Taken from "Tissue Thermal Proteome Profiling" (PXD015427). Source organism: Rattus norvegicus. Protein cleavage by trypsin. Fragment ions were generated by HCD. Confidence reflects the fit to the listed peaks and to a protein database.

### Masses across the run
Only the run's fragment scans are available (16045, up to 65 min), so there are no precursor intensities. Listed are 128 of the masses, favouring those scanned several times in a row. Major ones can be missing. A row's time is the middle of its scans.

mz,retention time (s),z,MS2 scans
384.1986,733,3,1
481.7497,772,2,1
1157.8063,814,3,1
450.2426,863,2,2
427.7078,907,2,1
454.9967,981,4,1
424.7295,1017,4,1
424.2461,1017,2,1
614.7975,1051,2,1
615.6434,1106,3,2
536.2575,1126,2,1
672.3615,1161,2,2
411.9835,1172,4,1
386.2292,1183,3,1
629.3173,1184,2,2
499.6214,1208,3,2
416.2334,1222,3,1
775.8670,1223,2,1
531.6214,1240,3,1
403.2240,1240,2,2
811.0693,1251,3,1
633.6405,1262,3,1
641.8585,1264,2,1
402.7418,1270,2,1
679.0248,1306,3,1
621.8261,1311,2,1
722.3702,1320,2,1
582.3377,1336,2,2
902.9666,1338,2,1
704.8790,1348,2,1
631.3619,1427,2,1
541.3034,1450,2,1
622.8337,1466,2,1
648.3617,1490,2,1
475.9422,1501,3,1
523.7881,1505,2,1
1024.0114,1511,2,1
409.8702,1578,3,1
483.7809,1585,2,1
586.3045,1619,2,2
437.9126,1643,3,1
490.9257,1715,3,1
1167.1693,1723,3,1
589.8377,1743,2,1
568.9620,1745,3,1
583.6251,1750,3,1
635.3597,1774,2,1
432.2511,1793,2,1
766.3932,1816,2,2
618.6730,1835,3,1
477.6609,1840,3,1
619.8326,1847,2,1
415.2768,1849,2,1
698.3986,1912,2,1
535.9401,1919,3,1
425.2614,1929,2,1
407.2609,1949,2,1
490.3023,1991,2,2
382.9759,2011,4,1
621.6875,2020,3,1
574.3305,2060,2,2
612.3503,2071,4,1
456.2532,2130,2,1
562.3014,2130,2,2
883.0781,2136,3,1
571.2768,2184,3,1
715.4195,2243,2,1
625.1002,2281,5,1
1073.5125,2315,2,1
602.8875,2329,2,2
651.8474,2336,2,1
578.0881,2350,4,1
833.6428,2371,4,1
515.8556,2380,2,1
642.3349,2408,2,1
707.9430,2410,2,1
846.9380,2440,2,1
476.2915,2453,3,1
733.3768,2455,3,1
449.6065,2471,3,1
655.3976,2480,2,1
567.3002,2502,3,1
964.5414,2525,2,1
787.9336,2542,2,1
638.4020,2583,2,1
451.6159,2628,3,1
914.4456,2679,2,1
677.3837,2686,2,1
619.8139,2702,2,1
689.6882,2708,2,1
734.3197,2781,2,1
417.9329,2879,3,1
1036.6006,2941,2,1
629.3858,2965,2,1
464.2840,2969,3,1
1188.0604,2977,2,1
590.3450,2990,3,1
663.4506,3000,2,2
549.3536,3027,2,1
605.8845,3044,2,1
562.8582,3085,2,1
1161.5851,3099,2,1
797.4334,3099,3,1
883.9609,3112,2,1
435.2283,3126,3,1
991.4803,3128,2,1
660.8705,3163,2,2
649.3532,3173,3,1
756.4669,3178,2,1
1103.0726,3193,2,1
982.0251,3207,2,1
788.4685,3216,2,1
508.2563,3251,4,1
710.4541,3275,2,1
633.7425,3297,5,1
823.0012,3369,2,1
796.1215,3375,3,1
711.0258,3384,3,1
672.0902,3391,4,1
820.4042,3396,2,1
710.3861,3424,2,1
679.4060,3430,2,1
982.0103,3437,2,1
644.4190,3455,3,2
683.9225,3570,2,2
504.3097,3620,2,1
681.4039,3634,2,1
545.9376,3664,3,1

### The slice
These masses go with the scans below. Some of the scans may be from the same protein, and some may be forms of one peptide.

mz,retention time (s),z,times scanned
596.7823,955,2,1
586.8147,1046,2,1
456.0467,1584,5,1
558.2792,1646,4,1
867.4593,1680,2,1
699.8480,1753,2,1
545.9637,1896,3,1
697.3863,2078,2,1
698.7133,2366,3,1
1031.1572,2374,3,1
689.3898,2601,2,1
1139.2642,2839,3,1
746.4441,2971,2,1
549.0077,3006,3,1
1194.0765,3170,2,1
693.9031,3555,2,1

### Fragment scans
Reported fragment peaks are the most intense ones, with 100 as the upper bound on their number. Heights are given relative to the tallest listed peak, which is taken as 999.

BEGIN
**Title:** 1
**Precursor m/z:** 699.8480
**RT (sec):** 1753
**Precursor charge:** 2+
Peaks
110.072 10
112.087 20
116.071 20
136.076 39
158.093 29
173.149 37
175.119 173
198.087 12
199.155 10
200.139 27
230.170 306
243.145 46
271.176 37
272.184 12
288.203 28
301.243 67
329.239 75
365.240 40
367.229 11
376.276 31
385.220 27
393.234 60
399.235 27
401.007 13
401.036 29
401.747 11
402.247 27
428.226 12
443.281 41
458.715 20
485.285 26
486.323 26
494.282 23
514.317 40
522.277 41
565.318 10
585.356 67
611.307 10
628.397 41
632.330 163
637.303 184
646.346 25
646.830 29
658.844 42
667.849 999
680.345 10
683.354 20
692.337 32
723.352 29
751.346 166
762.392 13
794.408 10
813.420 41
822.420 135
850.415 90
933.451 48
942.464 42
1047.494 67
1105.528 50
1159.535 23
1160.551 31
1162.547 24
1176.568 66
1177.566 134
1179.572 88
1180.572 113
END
Putative peptide: [+229.1629]-YEN[+0.9840]NVM[+15.9949]NIR (prob. 0.99)
Protein: Protein phosphatase 3 catalytic subunit alpha (Ppp3ca, P63329) (or a close relative)
Interpreted peaks: y1 at 175.119, y2 at 288.203, y3 at 402.247, y6 at 762.392, b1 at 393.234, b2 at 522.277, b3 at 637.303, b4 at 751.346, b5 at 850.415, y1-NH3 at 158.093, y2-NH3 at 271.176, y3-NH3 at 385.220, y4-CH4SO at 485.285, y7-CH4SO at 813.420, y8-CH4SO at 942.464, b6-CH4SO at 933.451, b7-CH4SO at 1047.494, a1 at 365.240, a2 at 494.282, a4 at 723.352, a5 at 822.420, prec-CH4SO^2 at 667.849, immonium R-NH3 at 112.087, immonium Y at 136.076, whole tag at 230.170

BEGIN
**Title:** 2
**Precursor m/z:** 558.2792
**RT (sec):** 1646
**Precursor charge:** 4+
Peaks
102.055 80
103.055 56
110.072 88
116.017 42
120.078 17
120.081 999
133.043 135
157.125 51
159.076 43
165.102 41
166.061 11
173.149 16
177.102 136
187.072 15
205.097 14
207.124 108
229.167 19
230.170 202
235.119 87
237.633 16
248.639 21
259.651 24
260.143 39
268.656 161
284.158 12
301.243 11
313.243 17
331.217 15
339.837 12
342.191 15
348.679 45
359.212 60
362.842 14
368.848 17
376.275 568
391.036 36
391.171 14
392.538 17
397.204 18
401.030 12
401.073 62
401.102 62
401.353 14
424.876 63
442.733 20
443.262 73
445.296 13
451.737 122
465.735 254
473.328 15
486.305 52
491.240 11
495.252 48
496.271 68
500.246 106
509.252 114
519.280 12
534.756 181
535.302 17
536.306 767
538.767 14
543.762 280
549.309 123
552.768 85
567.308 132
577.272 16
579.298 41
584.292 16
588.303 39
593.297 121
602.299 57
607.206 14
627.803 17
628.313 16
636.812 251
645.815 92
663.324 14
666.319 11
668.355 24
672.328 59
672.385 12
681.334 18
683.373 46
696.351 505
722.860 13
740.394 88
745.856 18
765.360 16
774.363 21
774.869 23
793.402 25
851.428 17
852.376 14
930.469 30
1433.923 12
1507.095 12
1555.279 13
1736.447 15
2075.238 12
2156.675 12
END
Putative peptide: [+229.1629]-EHAEPHSSVSAEGFC[+57.0215]K[+229.1629] (prob. 0.99)
Protein: Senataxin (Setx, A0A8I5ZYQ6)
Interpreted peaks: y1 at 376.275, y2 at 536.306, y2^2 at 268.656, y3 at 683.373, y3^2 at 342.191, y4 at 740.394, b1 at 359.212, b2 at 496.271, b2^2 at 248.639, b3 at 567.308, b3^2 at 284.158, b4 at 696.351, b4^2 at 348.679, b5 at 793.402, b5^2 at 397.204, b6 at 930.469, b6^2 at 465.735, b7^2 at 509.252, b7^3 at 339.837, b8^2 at 552.768, b8^3 at 368.848, b9^2 at 602.299, b10^2 at 645.815, b11^2 at 681.334, b12^2 at 745.856, b13^2 at 774.363, y2-NH3 at 519.280, y2-NH3^2 at 260.143, y5-H2O at 851.428, b7-H2O^2 at 500.246, b8-H2O^2 at 543.762, b9-H2O^2 at 593.297, b10-H2O^2 at 636.812, b11-H2O^2 at 672.328, b13-H2O^2 at 765.360, a1 at 331.217, a4 at 668.355, internal SA at 159.076, internal GF-CO at 177.102, internal EG at 187.072, internal GF at 205.097, internal PH-CO at 207.124, internal PH at 235.119, immonium E at 102.055, immonium H at 110.072, immonium F at 120.081, immonium C(cam) at 133.043, whole tag at 230.170, b13^2 isotope at 774.869

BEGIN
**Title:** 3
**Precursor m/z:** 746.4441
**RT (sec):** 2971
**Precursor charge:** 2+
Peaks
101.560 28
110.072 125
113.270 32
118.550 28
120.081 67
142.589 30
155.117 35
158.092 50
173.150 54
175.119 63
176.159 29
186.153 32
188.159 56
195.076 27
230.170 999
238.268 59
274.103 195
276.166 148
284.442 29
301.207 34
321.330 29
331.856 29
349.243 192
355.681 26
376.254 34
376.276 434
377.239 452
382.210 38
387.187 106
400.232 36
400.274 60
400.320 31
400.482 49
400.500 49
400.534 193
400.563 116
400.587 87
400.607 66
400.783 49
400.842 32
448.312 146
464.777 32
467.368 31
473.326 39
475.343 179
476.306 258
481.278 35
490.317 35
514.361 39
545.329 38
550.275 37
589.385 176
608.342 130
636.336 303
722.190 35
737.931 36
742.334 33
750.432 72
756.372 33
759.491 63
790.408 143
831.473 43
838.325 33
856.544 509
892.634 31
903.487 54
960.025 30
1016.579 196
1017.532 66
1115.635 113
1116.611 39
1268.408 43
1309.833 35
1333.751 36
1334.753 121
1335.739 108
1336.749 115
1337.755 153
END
Putative peptide: [+229.1629]-FVC[+57.0215]PGINVK[+229.1629] (prob. 0.99)
Protein: Glucocorticoid modulatory element-binding protein 1 (Gmeb1, Q9QUZ8) (or a close relative)
Interpreted peaks: y1 at 376.276, y2 at 475.343, y3 at 589.385, y5 at 759.491, y6 at 856.544, y7 at 1016.579, y8 at 1115.635, b1 at 377.239, b2 at 476.306, b3 at 636.336, b5 at 790.408, b6 at 903.487, b7 at 1017.532, b8 at 1116.611, a1 at 349.243, a2 at 448.312, a3 at 608.342, prec-NH3^2 at 737.931, internal PGIN at 382.210, internal PGINV at 481.278, immonium F at 120.081, whole tag at 230.170

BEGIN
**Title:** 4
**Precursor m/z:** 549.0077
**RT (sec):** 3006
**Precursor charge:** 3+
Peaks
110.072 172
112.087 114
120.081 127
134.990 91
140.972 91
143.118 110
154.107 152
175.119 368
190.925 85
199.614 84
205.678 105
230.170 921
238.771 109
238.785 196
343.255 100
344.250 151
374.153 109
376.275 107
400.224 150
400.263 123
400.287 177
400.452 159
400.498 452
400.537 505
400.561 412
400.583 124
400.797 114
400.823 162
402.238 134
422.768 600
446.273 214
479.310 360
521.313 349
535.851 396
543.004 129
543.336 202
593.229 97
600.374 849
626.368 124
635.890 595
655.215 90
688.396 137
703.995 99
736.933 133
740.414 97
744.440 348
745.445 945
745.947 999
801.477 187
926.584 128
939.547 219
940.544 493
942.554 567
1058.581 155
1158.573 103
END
Putative peptide: [+229.1629]-K[+229.1629]QELLEALSR (prob. 0.99)
Protein: X-ray repair cross-complementing protein 6 (G22p1, Q8VIB1)
Interpreted peaks: y1 at 175.119, y4 at 446.273, y6 at 688.396, y7 at 801.477, y9 at 1058.581, b3^2 at 422.768, b4^2 at 479.310, b5^2 at 535.851, b6^2 at 600.374, b7^2 at 635.890, prec-H2O^3 at 543.004, immonium R-NH3 at 112.087, whole tag at 230.170, prec-H2O^3 isotope at 543.336

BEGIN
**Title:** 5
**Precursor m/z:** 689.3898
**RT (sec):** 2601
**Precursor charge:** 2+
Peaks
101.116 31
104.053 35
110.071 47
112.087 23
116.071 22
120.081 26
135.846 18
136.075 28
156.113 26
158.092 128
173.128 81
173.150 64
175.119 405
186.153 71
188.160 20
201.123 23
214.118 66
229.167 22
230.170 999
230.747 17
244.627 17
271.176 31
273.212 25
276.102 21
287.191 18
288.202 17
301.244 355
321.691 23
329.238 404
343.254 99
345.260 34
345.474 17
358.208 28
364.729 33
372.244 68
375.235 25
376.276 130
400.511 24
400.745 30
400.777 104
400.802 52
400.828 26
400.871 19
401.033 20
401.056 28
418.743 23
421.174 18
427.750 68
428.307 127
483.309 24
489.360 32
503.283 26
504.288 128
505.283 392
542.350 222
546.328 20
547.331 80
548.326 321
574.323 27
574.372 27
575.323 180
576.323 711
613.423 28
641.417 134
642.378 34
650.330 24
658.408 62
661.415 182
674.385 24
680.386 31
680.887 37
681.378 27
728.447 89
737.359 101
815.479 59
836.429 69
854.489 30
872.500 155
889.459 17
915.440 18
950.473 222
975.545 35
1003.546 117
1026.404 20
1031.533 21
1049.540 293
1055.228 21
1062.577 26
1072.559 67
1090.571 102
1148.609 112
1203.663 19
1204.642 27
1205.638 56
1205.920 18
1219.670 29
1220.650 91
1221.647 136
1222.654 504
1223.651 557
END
Putative peptide: [+229.1629]-VVNVSSGMSLR (prob. 0.99)
Protein: a variant or close relative of Carbonyl reductase [NADPH] 1 (Cbr1, P47727)
Interpreted peaks: y1 at 175.119, y2 at 288.202, y3 at 375.235, y6 at 650.330, y7 at 737.359, y8 at 836.429, y9 at 950.473, y10 at 1049.540, b1 at 329.238, b2 at 428.307, b3 at 542.350, b4 at 641.417, b5 at 728.447, b6 at 815.479, b7 at 872.500, b8 at 1003.546, b9 at 1090.571, b10 at 1203.663, y1-NH3 at 158.092, y2-NH3 at 271.176, y3-NH3 at 358.208, y10-H2O at 1031.533, b7-H2O at 854.489, b9-H2O at 1072.559, a1 at 301.244, a4 at 613.423, a8 at 975.545, a9 at 1062.577, prec-H2O^2 at 680.386, internal SGM at 276.102, immonium M at 104.053, immonium R-NH3 at 112.087, whole tag at 230.170, prec-H2O^2 isotope at 680.887

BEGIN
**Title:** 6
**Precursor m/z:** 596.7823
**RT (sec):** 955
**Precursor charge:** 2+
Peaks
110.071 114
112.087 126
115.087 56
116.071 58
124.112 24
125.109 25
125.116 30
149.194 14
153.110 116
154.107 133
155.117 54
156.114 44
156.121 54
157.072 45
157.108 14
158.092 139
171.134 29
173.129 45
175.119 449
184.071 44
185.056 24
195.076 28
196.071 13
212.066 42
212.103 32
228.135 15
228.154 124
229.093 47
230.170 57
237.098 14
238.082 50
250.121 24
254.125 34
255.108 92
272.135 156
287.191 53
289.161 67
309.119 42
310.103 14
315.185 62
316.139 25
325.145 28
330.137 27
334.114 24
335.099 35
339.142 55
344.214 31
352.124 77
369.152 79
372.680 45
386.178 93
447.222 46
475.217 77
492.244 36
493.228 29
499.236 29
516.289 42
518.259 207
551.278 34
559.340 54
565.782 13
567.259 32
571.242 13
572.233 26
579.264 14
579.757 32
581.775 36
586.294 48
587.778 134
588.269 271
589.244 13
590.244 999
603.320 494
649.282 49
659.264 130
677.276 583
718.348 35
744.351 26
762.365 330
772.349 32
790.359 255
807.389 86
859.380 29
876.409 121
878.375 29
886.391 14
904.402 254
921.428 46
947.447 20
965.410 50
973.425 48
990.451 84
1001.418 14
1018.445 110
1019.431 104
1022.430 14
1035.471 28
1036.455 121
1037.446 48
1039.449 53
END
Putative peptide: unknown

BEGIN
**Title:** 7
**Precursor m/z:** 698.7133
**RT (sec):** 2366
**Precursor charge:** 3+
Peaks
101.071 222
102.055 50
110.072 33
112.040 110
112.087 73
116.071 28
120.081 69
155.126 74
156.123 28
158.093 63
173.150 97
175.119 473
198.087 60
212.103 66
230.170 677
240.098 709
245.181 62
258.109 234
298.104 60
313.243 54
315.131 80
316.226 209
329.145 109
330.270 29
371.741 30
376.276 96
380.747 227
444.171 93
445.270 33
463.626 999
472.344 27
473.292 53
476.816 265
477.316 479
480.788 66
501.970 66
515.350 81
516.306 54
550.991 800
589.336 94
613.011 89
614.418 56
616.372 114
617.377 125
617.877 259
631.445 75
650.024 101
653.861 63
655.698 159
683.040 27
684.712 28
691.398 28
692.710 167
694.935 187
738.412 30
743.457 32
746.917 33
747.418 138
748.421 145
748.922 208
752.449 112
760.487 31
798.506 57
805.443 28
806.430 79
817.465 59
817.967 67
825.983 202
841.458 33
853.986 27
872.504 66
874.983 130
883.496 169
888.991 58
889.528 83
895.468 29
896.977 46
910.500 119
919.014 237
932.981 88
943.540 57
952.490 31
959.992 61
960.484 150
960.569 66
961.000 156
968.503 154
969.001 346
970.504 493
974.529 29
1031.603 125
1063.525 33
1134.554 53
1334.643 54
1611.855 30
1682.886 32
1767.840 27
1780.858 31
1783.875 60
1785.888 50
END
Putative peptide: [+42.0106]-SQADFDK[+229.1629]AAEEVK[+229.1629]R (prob. 0.99)
Protein: Acyl-CoA-binding protein (Dbi, P11030)
Interpreted peaks: y1 at 175.119, y3 at 631.445, y3^2 at 316.226, y4 at 760.487, y4^2 at 380.747, y5 at 889.528, y5^2 at 445.270, y6 at 960.569, y6^2 at 480.788, y7 at 1031.603, y7^2 at 516.306, y8^2 at 694.935, y9^2 at 752.449, y10^2 at 825.983, y11^2 at 883.496, y11^3 at 589.336, y12^2 at 919.014, y12^3 at 613.011, y13^3 at 655.698, b2 at 258.109, b3 at 329.145, b4 at 444.171, b7 at 1063.525, b8 at 1134.554, b10 at 1334.643, y1-NH3 at 158.093, y2-NH3 at 515.350, y3-NH3 at 614.418, y4-NH3 at 743.457, y4-H2O^2 at 371.741, y5-NH3 at 872.504, y6-NH3 at 943.540, y10-NH3^2 at 817.465, y11-NH3^2 at 874.983, y12-NH3^2 at 910.500, y13-NH3^2 at 974.529, b2-H2O at 240.098, a1 at 102.055, prec-H2O^3 at 692.710, internal QAD at 315.131, internal FDK[+229.1629]A at 691.398, immonium Q at 101.071, immonium R-NH3 at 112.087, immonium F at 120.081, whole tag at 230.170, y10-NH3^2 isotope at 817.967

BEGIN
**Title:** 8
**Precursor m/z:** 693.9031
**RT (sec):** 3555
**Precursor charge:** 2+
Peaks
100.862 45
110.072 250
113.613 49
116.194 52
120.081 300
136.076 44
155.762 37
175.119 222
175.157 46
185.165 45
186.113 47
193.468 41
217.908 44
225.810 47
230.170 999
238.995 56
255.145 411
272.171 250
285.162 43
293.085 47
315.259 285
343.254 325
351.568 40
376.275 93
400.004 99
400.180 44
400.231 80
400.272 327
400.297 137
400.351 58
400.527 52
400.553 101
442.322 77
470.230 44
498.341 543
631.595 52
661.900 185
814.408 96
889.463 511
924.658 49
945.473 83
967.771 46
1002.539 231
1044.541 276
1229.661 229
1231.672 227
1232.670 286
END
Putative peptide: [+229.1629]-IVGGW[+31.9898]DLLPR (prob. 0.85)
Protein: Amine oxidase (Il4i1, D3ZN20)
Interpreted peaks: y1 at 175.119, y2 at 272.171, y4 at 498.341, y8 at 945.473, y9 at 1044.541, b1 at 343.254, b2 at 442.322, b6 at 889.463, b7 at 1002.539, y2-NH3 at 255.145, y6-NH3 at 814.408, a1 at 315.259, whole tag at 230.170

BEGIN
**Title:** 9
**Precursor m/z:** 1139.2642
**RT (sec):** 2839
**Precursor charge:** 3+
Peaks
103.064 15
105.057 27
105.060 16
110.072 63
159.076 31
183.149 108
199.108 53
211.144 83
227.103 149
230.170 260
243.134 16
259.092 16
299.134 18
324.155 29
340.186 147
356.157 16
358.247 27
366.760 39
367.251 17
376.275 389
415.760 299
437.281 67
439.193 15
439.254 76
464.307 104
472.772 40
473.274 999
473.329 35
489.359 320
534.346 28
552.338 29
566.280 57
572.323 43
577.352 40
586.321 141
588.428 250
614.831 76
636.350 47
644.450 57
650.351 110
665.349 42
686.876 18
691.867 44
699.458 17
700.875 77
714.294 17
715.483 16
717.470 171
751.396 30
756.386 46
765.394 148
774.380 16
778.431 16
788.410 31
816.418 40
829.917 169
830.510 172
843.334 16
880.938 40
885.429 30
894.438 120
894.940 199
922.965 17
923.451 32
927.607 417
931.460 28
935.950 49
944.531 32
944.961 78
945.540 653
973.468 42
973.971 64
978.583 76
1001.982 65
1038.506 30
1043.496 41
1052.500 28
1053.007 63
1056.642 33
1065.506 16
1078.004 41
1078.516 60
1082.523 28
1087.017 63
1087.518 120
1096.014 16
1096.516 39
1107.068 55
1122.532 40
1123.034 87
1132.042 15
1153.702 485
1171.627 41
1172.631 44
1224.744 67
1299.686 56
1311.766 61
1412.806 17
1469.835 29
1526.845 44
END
Putative peptide: [+229.1629]-GK[+229.1629]ADDPEGATEEETGGTSAPEPLEVIK[+229.1629] as its M+1 isotope (prob. 0.99)
Protein: Kelch domain containing 4 (Klhdc4, D3ZU48)
Interpreted peaks: y1 at 376.275, y2 at 489.359, y3 at 588.428, y4 at 717.470, y6 at 927.607, y6^2 at 464.307, y7 at 1056.642, y8 at 1153.702, y8^2 at 577.352, y9 at 1224.744, y10 at 1311.766, y11 at 1412.806, y12 at 1469.835, b2 at 644.450, b3 at 715.483, b3^2 at 358.247, b4 at 830.510, b4^2 at 415.760, b5 at 945.540, b5^2 at 473.274, b7 at 1171.627, b7^2 at 586.321, b8^2 at 614.831, b9 at 1299.686, b9^2 at 650.351, b10^2 at 700.875, b11^2 at 765.394, b12^2 at 829.917, b13^2 at 894.438, b14^2 at 944.961, b15^2 at 973.468, b16^2 at 1001.982, b17^2 at 1052.500, b18^2 at 1096.014, y4-H2O at 699.458, b10-H2O^2 at 691.867, b11-H2O^2 at 756.386, b13-H2O^2 at 885.429, b14-H2O^2 at 935.950, b17-H2O^2 at 1043.496, b18-H2O^2 at 1087.017, b18-NH3^2 at 1087.518, b19-H2O^2 at 1122.532, b19-NH3^2 at 1123.034, internal TG at 159.076, internal PL-CO at 183.149, internal PE-CO at 199.108, internal PL at 211.144, internal PE at 227.103, internal LE at 243.134, internal EE at 259.092, internal PEP at 324.155, internal EPL at 340.186, internal PLEV at 439.254, internal PLEVI at 552.338, internal PEPLE at 566.280, internal PEPLEV at 665.349, whole tag at 230.170, b13^2 isotope at 894.940, b15^2 isotope at 973.971, b17^2 isotope at 1053.007, b18^2 isotope at 1096.516, b7 isotope at 1172.631

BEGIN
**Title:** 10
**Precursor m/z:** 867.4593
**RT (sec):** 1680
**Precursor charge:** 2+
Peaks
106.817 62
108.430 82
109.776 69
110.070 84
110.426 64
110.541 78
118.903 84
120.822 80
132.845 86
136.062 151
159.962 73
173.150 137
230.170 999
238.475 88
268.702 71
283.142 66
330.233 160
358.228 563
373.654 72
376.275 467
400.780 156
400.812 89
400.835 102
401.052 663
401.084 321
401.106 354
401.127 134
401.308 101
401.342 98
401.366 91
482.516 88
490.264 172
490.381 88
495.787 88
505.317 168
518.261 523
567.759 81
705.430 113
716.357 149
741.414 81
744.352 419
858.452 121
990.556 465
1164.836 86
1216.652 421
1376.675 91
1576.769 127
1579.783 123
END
Putative peptide: [+229.1629]-QC[+57.0215]PEPTSTVEK[+229.1629] (prob. 0.98)
Protein: Senataxin (Setx, A0A8I5ZYQ6)
Interpreted peaks: y1 at 376.275, y2 at 505.317, y4 at 705.430, y7 at 990.556, y7^2 at 495.787, y9 at 1216.652, y10 at 1376.675, b1 at 358.228, b2 at 518.261, b4 at 744.352, a1 at 330.233, a2 at 490.264, a4 at 716.357, prec-H2O^2 at 858.452, whole tag at 230.170

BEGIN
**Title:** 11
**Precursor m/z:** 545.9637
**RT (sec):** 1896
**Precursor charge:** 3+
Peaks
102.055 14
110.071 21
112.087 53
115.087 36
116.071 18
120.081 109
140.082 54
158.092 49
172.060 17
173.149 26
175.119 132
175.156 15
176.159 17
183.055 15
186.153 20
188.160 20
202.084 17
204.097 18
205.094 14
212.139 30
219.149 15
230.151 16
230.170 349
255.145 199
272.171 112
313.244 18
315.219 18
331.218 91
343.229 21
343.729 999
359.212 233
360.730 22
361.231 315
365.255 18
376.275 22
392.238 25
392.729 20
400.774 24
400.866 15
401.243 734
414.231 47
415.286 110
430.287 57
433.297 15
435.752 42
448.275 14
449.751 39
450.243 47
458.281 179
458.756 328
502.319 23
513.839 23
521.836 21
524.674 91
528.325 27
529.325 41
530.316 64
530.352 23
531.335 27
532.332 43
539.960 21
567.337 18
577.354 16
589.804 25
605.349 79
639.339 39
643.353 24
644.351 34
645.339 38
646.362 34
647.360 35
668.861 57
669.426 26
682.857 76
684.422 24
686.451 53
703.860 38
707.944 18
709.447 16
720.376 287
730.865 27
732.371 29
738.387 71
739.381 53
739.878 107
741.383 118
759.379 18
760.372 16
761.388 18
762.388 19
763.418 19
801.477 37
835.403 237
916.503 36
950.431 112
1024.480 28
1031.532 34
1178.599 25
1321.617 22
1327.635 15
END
Putative peptide: [+229.1629]-EVFDN[+0.9840]DGK[+229.1629]PR (prob. 0.99)
Protein: Protein phosphatase 3 catalytic subunit alpha (Ppp3ca, P63329)
Interpreted peaks: y1 at 175.119, y2 at 272.171, y3^2 at 315.219, y4 at 686.451, y4^2 at 343.729, y5 at 801.477, y5^2 at 401.243, y6 at 916.503, y6^2 at 458.756, y7 at 1031.532, y8 at 1178.599, y8^2 at 589.804, y9^2 at 639.339, b1 at 359.212, b2 at 458.281, b3 at 605.349, b4 at 720.376, b5 at 835.403, b6 at 950.431, b8^2 at 682.857, y1-NH3 at 158.092, y2-NH3 at 255.145, y4-NH3 at 669.426, y5-H2O^2 at 392.238, y5-NH3^2 at 392.729, y6-H2O^2 at 449.751, y6-NH3^2 at 450.243, a1 at 331.218, a2 at 430.287, a3 at 577.354, prec-H2O^3 at 539.960, internal GK[+229.1629] at 415.286, internal DGK[+229.1629] at 530.316, internal N[+0.9840]DGK[+229.1629] at 645.339, immonium E at 102.055, immonium R-NH3 at 112.087, immonium F at 120.081, whole tag at 230.170

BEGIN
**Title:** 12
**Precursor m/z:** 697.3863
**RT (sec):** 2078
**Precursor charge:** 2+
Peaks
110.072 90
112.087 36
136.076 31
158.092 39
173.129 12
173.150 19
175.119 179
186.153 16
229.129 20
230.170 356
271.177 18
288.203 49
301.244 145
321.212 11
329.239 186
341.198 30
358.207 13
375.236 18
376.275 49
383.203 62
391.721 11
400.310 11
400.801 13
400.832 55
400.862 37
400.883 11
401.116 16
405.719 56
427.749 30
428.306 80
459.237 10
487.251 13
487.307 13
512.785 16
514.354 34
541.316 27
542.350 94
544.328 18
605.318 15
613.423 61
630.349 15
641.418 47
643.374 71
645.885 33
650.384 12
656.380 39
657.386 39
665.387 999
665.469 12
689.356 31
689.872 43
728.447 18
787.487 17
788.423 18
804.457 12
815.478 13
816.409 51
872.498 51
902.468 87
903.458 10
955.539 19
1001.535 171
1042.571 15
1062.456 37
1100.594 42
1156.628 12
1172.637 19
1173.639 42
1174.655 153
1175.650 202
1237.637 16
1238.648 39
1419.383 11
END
Compared with scan 5, the neutral mass is about 15.99 Da heavier. Recurring here: that scan's b3, b4, b5, b6, b7, y1, y2 and y3.
Putative peptide: [+229.1629]-VVNVSSGM[+15.9949]SLR (prob. 0.99)
Protein: a variant or close relative of Carbonyl reductase [NADPH] 1 (Cbr1, P47727)
Interpreted peaks: y1 at 175.119, y2 at 288.203, y3 at 375.236, b1 at 329.239, b2 at 428.306, b3 at 542.350, b4 at 641.418, b5 at 728.447, b6 at 815.478, b7 at 872.498, y1-NH3 at 158.092, y2-NH3 at 271.177, y3-NH3 at 358.207, y7-CH4SO at 689.356, y8-CH4SO at 788.423, y9-CH4SO at 902.468, b8-CH4SO at 955.539, b8-H2O at 1001.535, b9-CH4SO at 1042.571, a1 at 301.244, a2 at 400.310, a3 at 514.354, a4 at 613.423, a6 at 787.487, prec-CH4SO^2 at 665.387, immonium R-NH3 at 112.087, whole tag at 230.170

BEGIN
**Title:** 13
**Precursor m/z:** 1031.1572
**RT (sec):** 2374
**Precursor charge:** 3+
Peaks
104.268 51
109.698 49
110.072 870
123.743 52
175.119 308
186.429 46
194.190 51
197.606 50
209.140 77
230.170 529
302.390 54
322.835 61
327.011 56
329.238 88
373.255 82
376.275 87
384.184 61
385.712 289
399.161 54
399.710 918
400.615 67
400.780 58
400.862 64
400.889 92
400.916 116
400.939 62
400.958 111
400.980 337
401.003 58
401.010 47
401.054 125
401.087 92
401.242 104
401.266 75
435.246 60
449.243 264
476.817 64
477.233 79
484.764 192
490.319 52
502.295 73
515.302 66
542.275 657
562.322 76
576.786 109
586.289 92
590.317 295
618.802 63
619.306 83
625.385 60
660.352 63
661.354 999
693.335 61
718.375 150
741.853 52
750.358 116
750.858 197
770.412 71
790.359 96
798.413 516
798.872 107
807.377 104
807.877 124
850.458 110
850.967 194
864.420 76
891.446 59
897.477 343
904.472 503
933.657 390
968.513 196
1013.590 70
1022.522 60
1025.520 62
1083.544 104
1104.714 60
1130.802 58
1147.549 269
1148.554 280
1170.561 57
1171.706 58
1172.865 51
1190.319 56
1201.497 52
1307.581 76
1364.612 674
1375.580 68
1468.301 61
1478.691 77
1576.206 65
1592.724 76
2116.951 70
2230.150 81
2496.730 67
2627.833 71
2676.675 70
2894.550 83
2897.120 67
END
Putative peptide: [+229.1629]-SC[+57.0215]IAHVADSTNNNLGC[+57.0215]GADSVSEEVVR as its M+1 isotope (prob. 0.70) / [+229.1629]-SC[+57.0215]IAHVADSTNNN[+0.9840]LGC[+57.0215]GADSVSEEVVR (prob. 0.25) / [+229.1629]-SC[+57.0215]IAHVADSTNN[+0.9840]NLGC[+57.0215]GADSVSEEVVR (prob. 0.05)
Protein: Senataxin (Setx, A0A8I5ZYQ6)
Interpreted peaks, assuming the first: y1 at 175.119, y3 at 373.255, y4 at 502.295, y6 at 718.375, y8 at 904.472, y11 at 1147.549, y12 at 1307.581, y13 at 1364.612, b2 at 477.233, b3 at 590.317, b4 at 661.354, b5 at 798.413, b5^2 at 399.710, b6 at 897.477, b6^2 at 449.243, b7 at 968.513, b7^2 at 484.764, b8 at 1083.544, b8^2 at 542.275, b9 at 1170.561, b11^2 at 693.335, b12^2 at 750.358, b13^2 at 807.377, b9-H2O^2 at 576.786, b12-NH3^2 at 741.853, b13-NH3^2 at 798.872, a3 at 562.322, a5 at 770.412, immonium H at 110.072, whole tag at 230.170, b12^2 isotope at 750.858, b13^2 isotope at 807.877, y11 isotope at 1148.554

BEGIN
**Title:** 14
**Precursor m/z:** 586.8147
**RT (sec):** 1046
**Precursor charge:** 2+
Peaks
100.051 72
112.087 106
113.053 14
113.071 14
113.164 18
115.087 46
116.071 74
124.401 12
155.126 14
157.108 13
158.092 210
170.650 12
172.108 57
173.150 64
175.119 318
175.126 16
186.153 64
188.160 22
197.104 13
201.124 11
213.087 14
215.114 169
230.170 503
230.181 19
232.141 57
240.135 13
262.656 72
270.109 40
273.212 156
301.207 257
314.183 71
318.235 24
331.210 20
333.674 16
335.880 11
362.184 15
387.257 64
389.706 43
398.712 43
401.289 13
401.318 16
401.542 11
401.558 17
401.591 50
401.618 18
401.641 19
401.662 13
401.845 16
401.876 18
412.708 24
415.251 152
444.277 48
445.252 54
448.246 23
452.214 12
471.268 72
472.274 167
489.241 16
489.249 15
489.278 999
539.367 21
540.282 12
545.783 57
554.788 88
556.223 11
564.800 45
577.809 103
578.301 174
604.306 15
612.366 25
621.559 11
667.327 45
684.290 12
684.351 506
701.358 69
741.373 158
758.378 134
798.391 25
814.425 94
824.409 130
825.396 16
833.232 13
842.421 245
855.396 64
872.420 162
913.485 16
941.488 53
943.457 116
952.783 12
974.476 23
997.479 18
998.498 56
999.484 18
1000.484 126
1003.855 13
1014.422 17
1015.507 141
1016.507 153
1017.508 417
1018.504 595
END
Putative peptide: [+229.1629]-ANGPDGTVGR (prob. 0.99)
Protein: Ras-related protein Rab-27A (Rab27a, P23640)
Interpreted peaks: y1 at 175.119, y2 at 232.141, y3 at 331.210, y5 at 489.278, y6 at 604.306, y7 at 701.358, y8 at 758.378, y9 at 872.420, b1 at 301.207, b2 at 415.251, b3 at 472.274, b5 at 684.351, b6 at 741.373, b7 at 842.421, b8 at 941.488, y1-H2O at 157.108, y1-NH3 at 158.092, y2-NH3 at 215.114, y3-NH3 at 314.183, y5-H2O at 471.268, y9-NH3 at 855.396, b5-NH3 at 667.327, b7-H2O at 824.409, b7-NH3 at 825.396, a1 at 273.212, a2 at 387.257, a3 at 444.277, a7 at 814.425, prec-H2O^2 at 577.809, prec-NH3^2 at 578.301, internal TV at 201.124, internal PD at 213.087, internal GPD at 270.109, immonium R-NH3 at 112.087, whole tag at 230.170

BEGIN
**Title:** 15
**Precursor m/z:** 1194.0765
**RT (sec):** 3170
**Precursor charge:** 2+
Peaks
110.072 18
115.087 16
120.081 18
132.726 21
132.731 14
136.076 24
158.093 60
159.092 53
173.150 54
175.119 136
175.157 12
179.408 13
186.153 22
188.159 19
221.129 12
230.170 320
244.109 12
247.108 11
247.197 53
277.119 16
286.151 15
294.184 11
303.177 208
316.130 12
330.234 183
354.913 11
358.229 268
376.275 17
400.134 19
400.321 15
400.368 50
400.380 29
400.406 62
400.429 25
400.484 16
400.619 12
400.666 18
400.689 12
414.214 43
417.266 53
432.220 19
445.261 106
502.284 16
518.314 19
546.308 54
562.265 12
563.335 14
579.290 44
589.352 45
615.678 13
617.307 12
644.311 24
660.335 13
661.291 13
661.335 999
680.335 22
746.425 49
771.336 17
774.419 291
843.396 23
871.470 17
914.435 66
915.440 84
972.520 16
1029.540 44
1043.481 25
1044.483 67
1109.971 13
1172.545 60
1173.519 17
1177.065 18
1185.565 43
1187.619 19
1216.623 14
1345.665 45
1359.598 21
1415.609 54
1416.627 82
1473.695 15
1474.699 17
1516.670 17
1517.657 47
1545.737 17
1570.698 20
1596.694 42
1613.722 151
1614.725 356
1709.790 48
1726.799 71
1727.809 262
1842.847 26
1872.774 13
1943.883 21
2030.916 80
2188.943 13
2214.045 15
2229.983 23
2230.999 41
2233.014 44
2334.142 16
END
Putative peptide: [+229.1629]-QSTDLPTGWEEAYTFEGAR (prob. 0.99)
Protein: Pleckstrin homology domain containing A5 (Plekha5, E9PTG5)
Interpreted peaks: y1 at 175.119, y3 at 303.177, y4 at 432.220, y5 at 579.290, y6 at 680.335, y7 at 843.396, y8 at 914.435, y9 at 1043.481, y13 at 1516.670, y14 at 1613.722, y15 at 1726.799, b1 at 358.229, b2 at 445.261, b3 at 546.308, b4 at 661.335, b5 at 774.419, b6 at 871.470, b7 at 972.520, b8 at 1029.540, b11 at 1473.695, y1-NH3 at 158.093, y3-NH3 at 286.151, y4-H2O at 414.214, y5-NH3 at 562.265, y14-NH3 at 1596.694, y15-NH3 at 1709.790, b4-NH3 at 644.311, a1 at 330.234, a2 at 417.266, a3 at 518.314, a5 at 746.425, prec-NH3^2 at 1185.565, internal GW at 244.109, internal FE at 277.119, internal WE at 316.130, immonium F at 120.081, immonium Y at 136.076, immonium W at 159.092, whole tag at 230.170, b11 isotope at 1474.699

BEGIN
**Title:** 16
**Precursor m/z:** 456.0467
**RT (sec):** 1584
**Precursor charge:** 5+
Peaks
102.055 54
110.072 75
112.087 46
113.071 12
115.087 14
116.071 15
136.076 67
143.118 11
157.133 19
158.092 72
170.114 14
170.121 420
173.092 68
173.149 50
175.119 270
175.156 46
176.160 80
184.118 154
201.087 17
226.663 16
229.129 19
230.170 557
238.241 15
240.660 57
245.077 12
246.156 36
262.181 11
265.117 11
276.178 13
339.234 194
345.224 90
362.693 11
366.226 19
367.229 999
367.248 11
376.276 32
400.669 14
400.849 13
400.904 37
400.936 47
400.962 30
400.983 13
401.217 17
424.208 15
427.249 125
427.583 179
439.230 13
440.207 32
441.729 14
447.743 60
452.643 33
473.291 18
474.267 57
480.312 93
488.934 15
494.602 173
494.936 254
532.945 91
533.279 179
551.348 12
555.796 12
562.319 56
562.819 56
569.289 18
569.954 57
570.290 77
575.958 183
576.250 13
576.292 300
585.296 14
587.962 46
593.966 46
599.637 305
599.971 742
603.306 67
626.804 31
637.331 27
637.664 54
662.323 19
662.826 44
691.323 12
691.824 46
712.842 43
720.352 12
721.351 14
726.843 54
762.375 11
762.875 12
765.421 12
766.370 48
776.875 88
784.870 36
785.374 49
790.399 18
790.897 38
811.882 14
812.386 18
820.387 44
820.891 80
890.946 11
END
Putative peptide: [+229.1629]-HIAEDSDRK[+229.1629]YEEVAR (prob. 0.99)
Protein: Tropomyosin beta chain (Tpm2, P58775)
Interpreted peaks: y1 at 175.119, y2 at 246.156, y3 at 345.224, y4 at 474.267, y5 at 603.306, y6 at 766.370, y7^2 at 562.319, y8^3 at 427.249, y10^3 at 494.602, y11^3 at 532.945, y12^3 at 575.958, y13^3 at 599.637, y14^3 at 637.331, b1 at 367.229, b1^2 at 184.118, b2 at 480.312, b2^2 at 240.660, b3 at 551.348, b3^2 at 276.178, b6^2 at 441.729, y1-NH3 at 158.092, y2-NH3 at 229.129, y5-H2O at 585.296, y11-NH3^2 at 790.399, a1 at 339.234, prec-NH3^5 at 452.643, internal AE-CO at 173.092, internal AE at 201.087, internal ED at 245.077, immonium E at 102.055, immonium H at 110.072, immonium R-NH3 at 112.087, immonium Y at 136.076, whole tag at 230.170, y8^3 isotope at 427.583, y10^3 isotope at 494.936, y7^2 isotope at 562.819, y12^3 isotope at 576.292, y14^3 isotope at 637.664

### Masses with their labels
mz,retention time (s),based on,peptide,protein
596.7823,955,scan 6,unlabelled,-
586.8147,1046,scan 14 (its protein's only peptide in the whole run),[+229.1629]-ANGPDGTVGR,Rab27a (rests on one peptide)
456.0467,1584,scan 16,[+229.1629]-HIAEDSDRK[+229.1629]YEEVAR,Tpm2
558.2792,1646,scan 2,[+229.1629]-EHAEPHSSVSAEGFC[+57.0215]K[+229.1629],Setx
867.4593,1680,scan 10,[+229.1629]-QC[+57.0215]PEPTSTVEK[+229.1629],Setx
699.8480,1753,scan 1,[+229.1629]-YEN[+0.9840]NVM[+15.9949]NIR,Ppp3ca (or a close relative)
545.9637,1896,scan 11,[+229.1629]-EVFDN[+0.9840]DGK[+229.1629]PR,Ppp3ca
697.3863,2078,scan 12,[+229.1629]-VVNVSSGM[+15.9949]SLR,a variant or close relative of Cbr1
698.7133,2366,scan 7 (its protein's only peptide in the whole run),[+42.0106]-SQADFDK[+229.1629]AAEEVK[+229.1629]R,Dbi (rests on one peptide)
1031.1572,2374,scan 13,[+229.1629]-SC[+57.0215]IAHVADSTNNNLGC[+57.0215]GADSVSEEVVR as its M+1 isotope (uncertain),Setx
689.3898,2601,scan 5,[+229.1629]-VVNVSSGMSLR,a variant or close relative of Cbr1
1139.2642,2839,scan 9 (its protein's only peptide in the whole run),[+229.1629]-GK[+229.1629]ADDPEGATEEETGGTSAPEPLEVIK[+229.1629] as its M+1 isotope,Klhdc4 (rests on one peptide)
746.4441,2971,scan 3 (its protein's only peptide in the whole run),[+229.1629]-FVC[+57.0215]PGINVK[+229.1629],Gmeb1 (or a close relative) (rests on one peptide)
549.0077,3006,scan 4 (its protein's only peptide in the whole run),[+229.1629]-K[+229.1629]QELLEALSR,G22p1 (rests on one peptide)
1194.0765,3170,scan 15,[+229.1629]-QSTDLPTGWEEAYTFEGAR,Plekha5
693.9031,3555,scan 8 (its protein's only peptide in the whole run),[+229.1629]-IVGGW[+31.9898]DLLPR,Il4i1 (rests on one peptide)

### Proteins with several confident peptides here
- Scans 1 and 11: 2 peptides of Protein phosphatase 3 catalytic subunit alpha (Ppp3ca, P63329). These scans cover residues 33-42 and 324-332 of its 521 residues. 1 of the peptides could also come from a close relative.
- Scans 2, 10 and 13: 3 peptides of Senataxin (Setx, A0A8I5ZYQ6). These scans cover residues 1096-1122, 1130-1145 and 1265-1275 of its 2702 residues.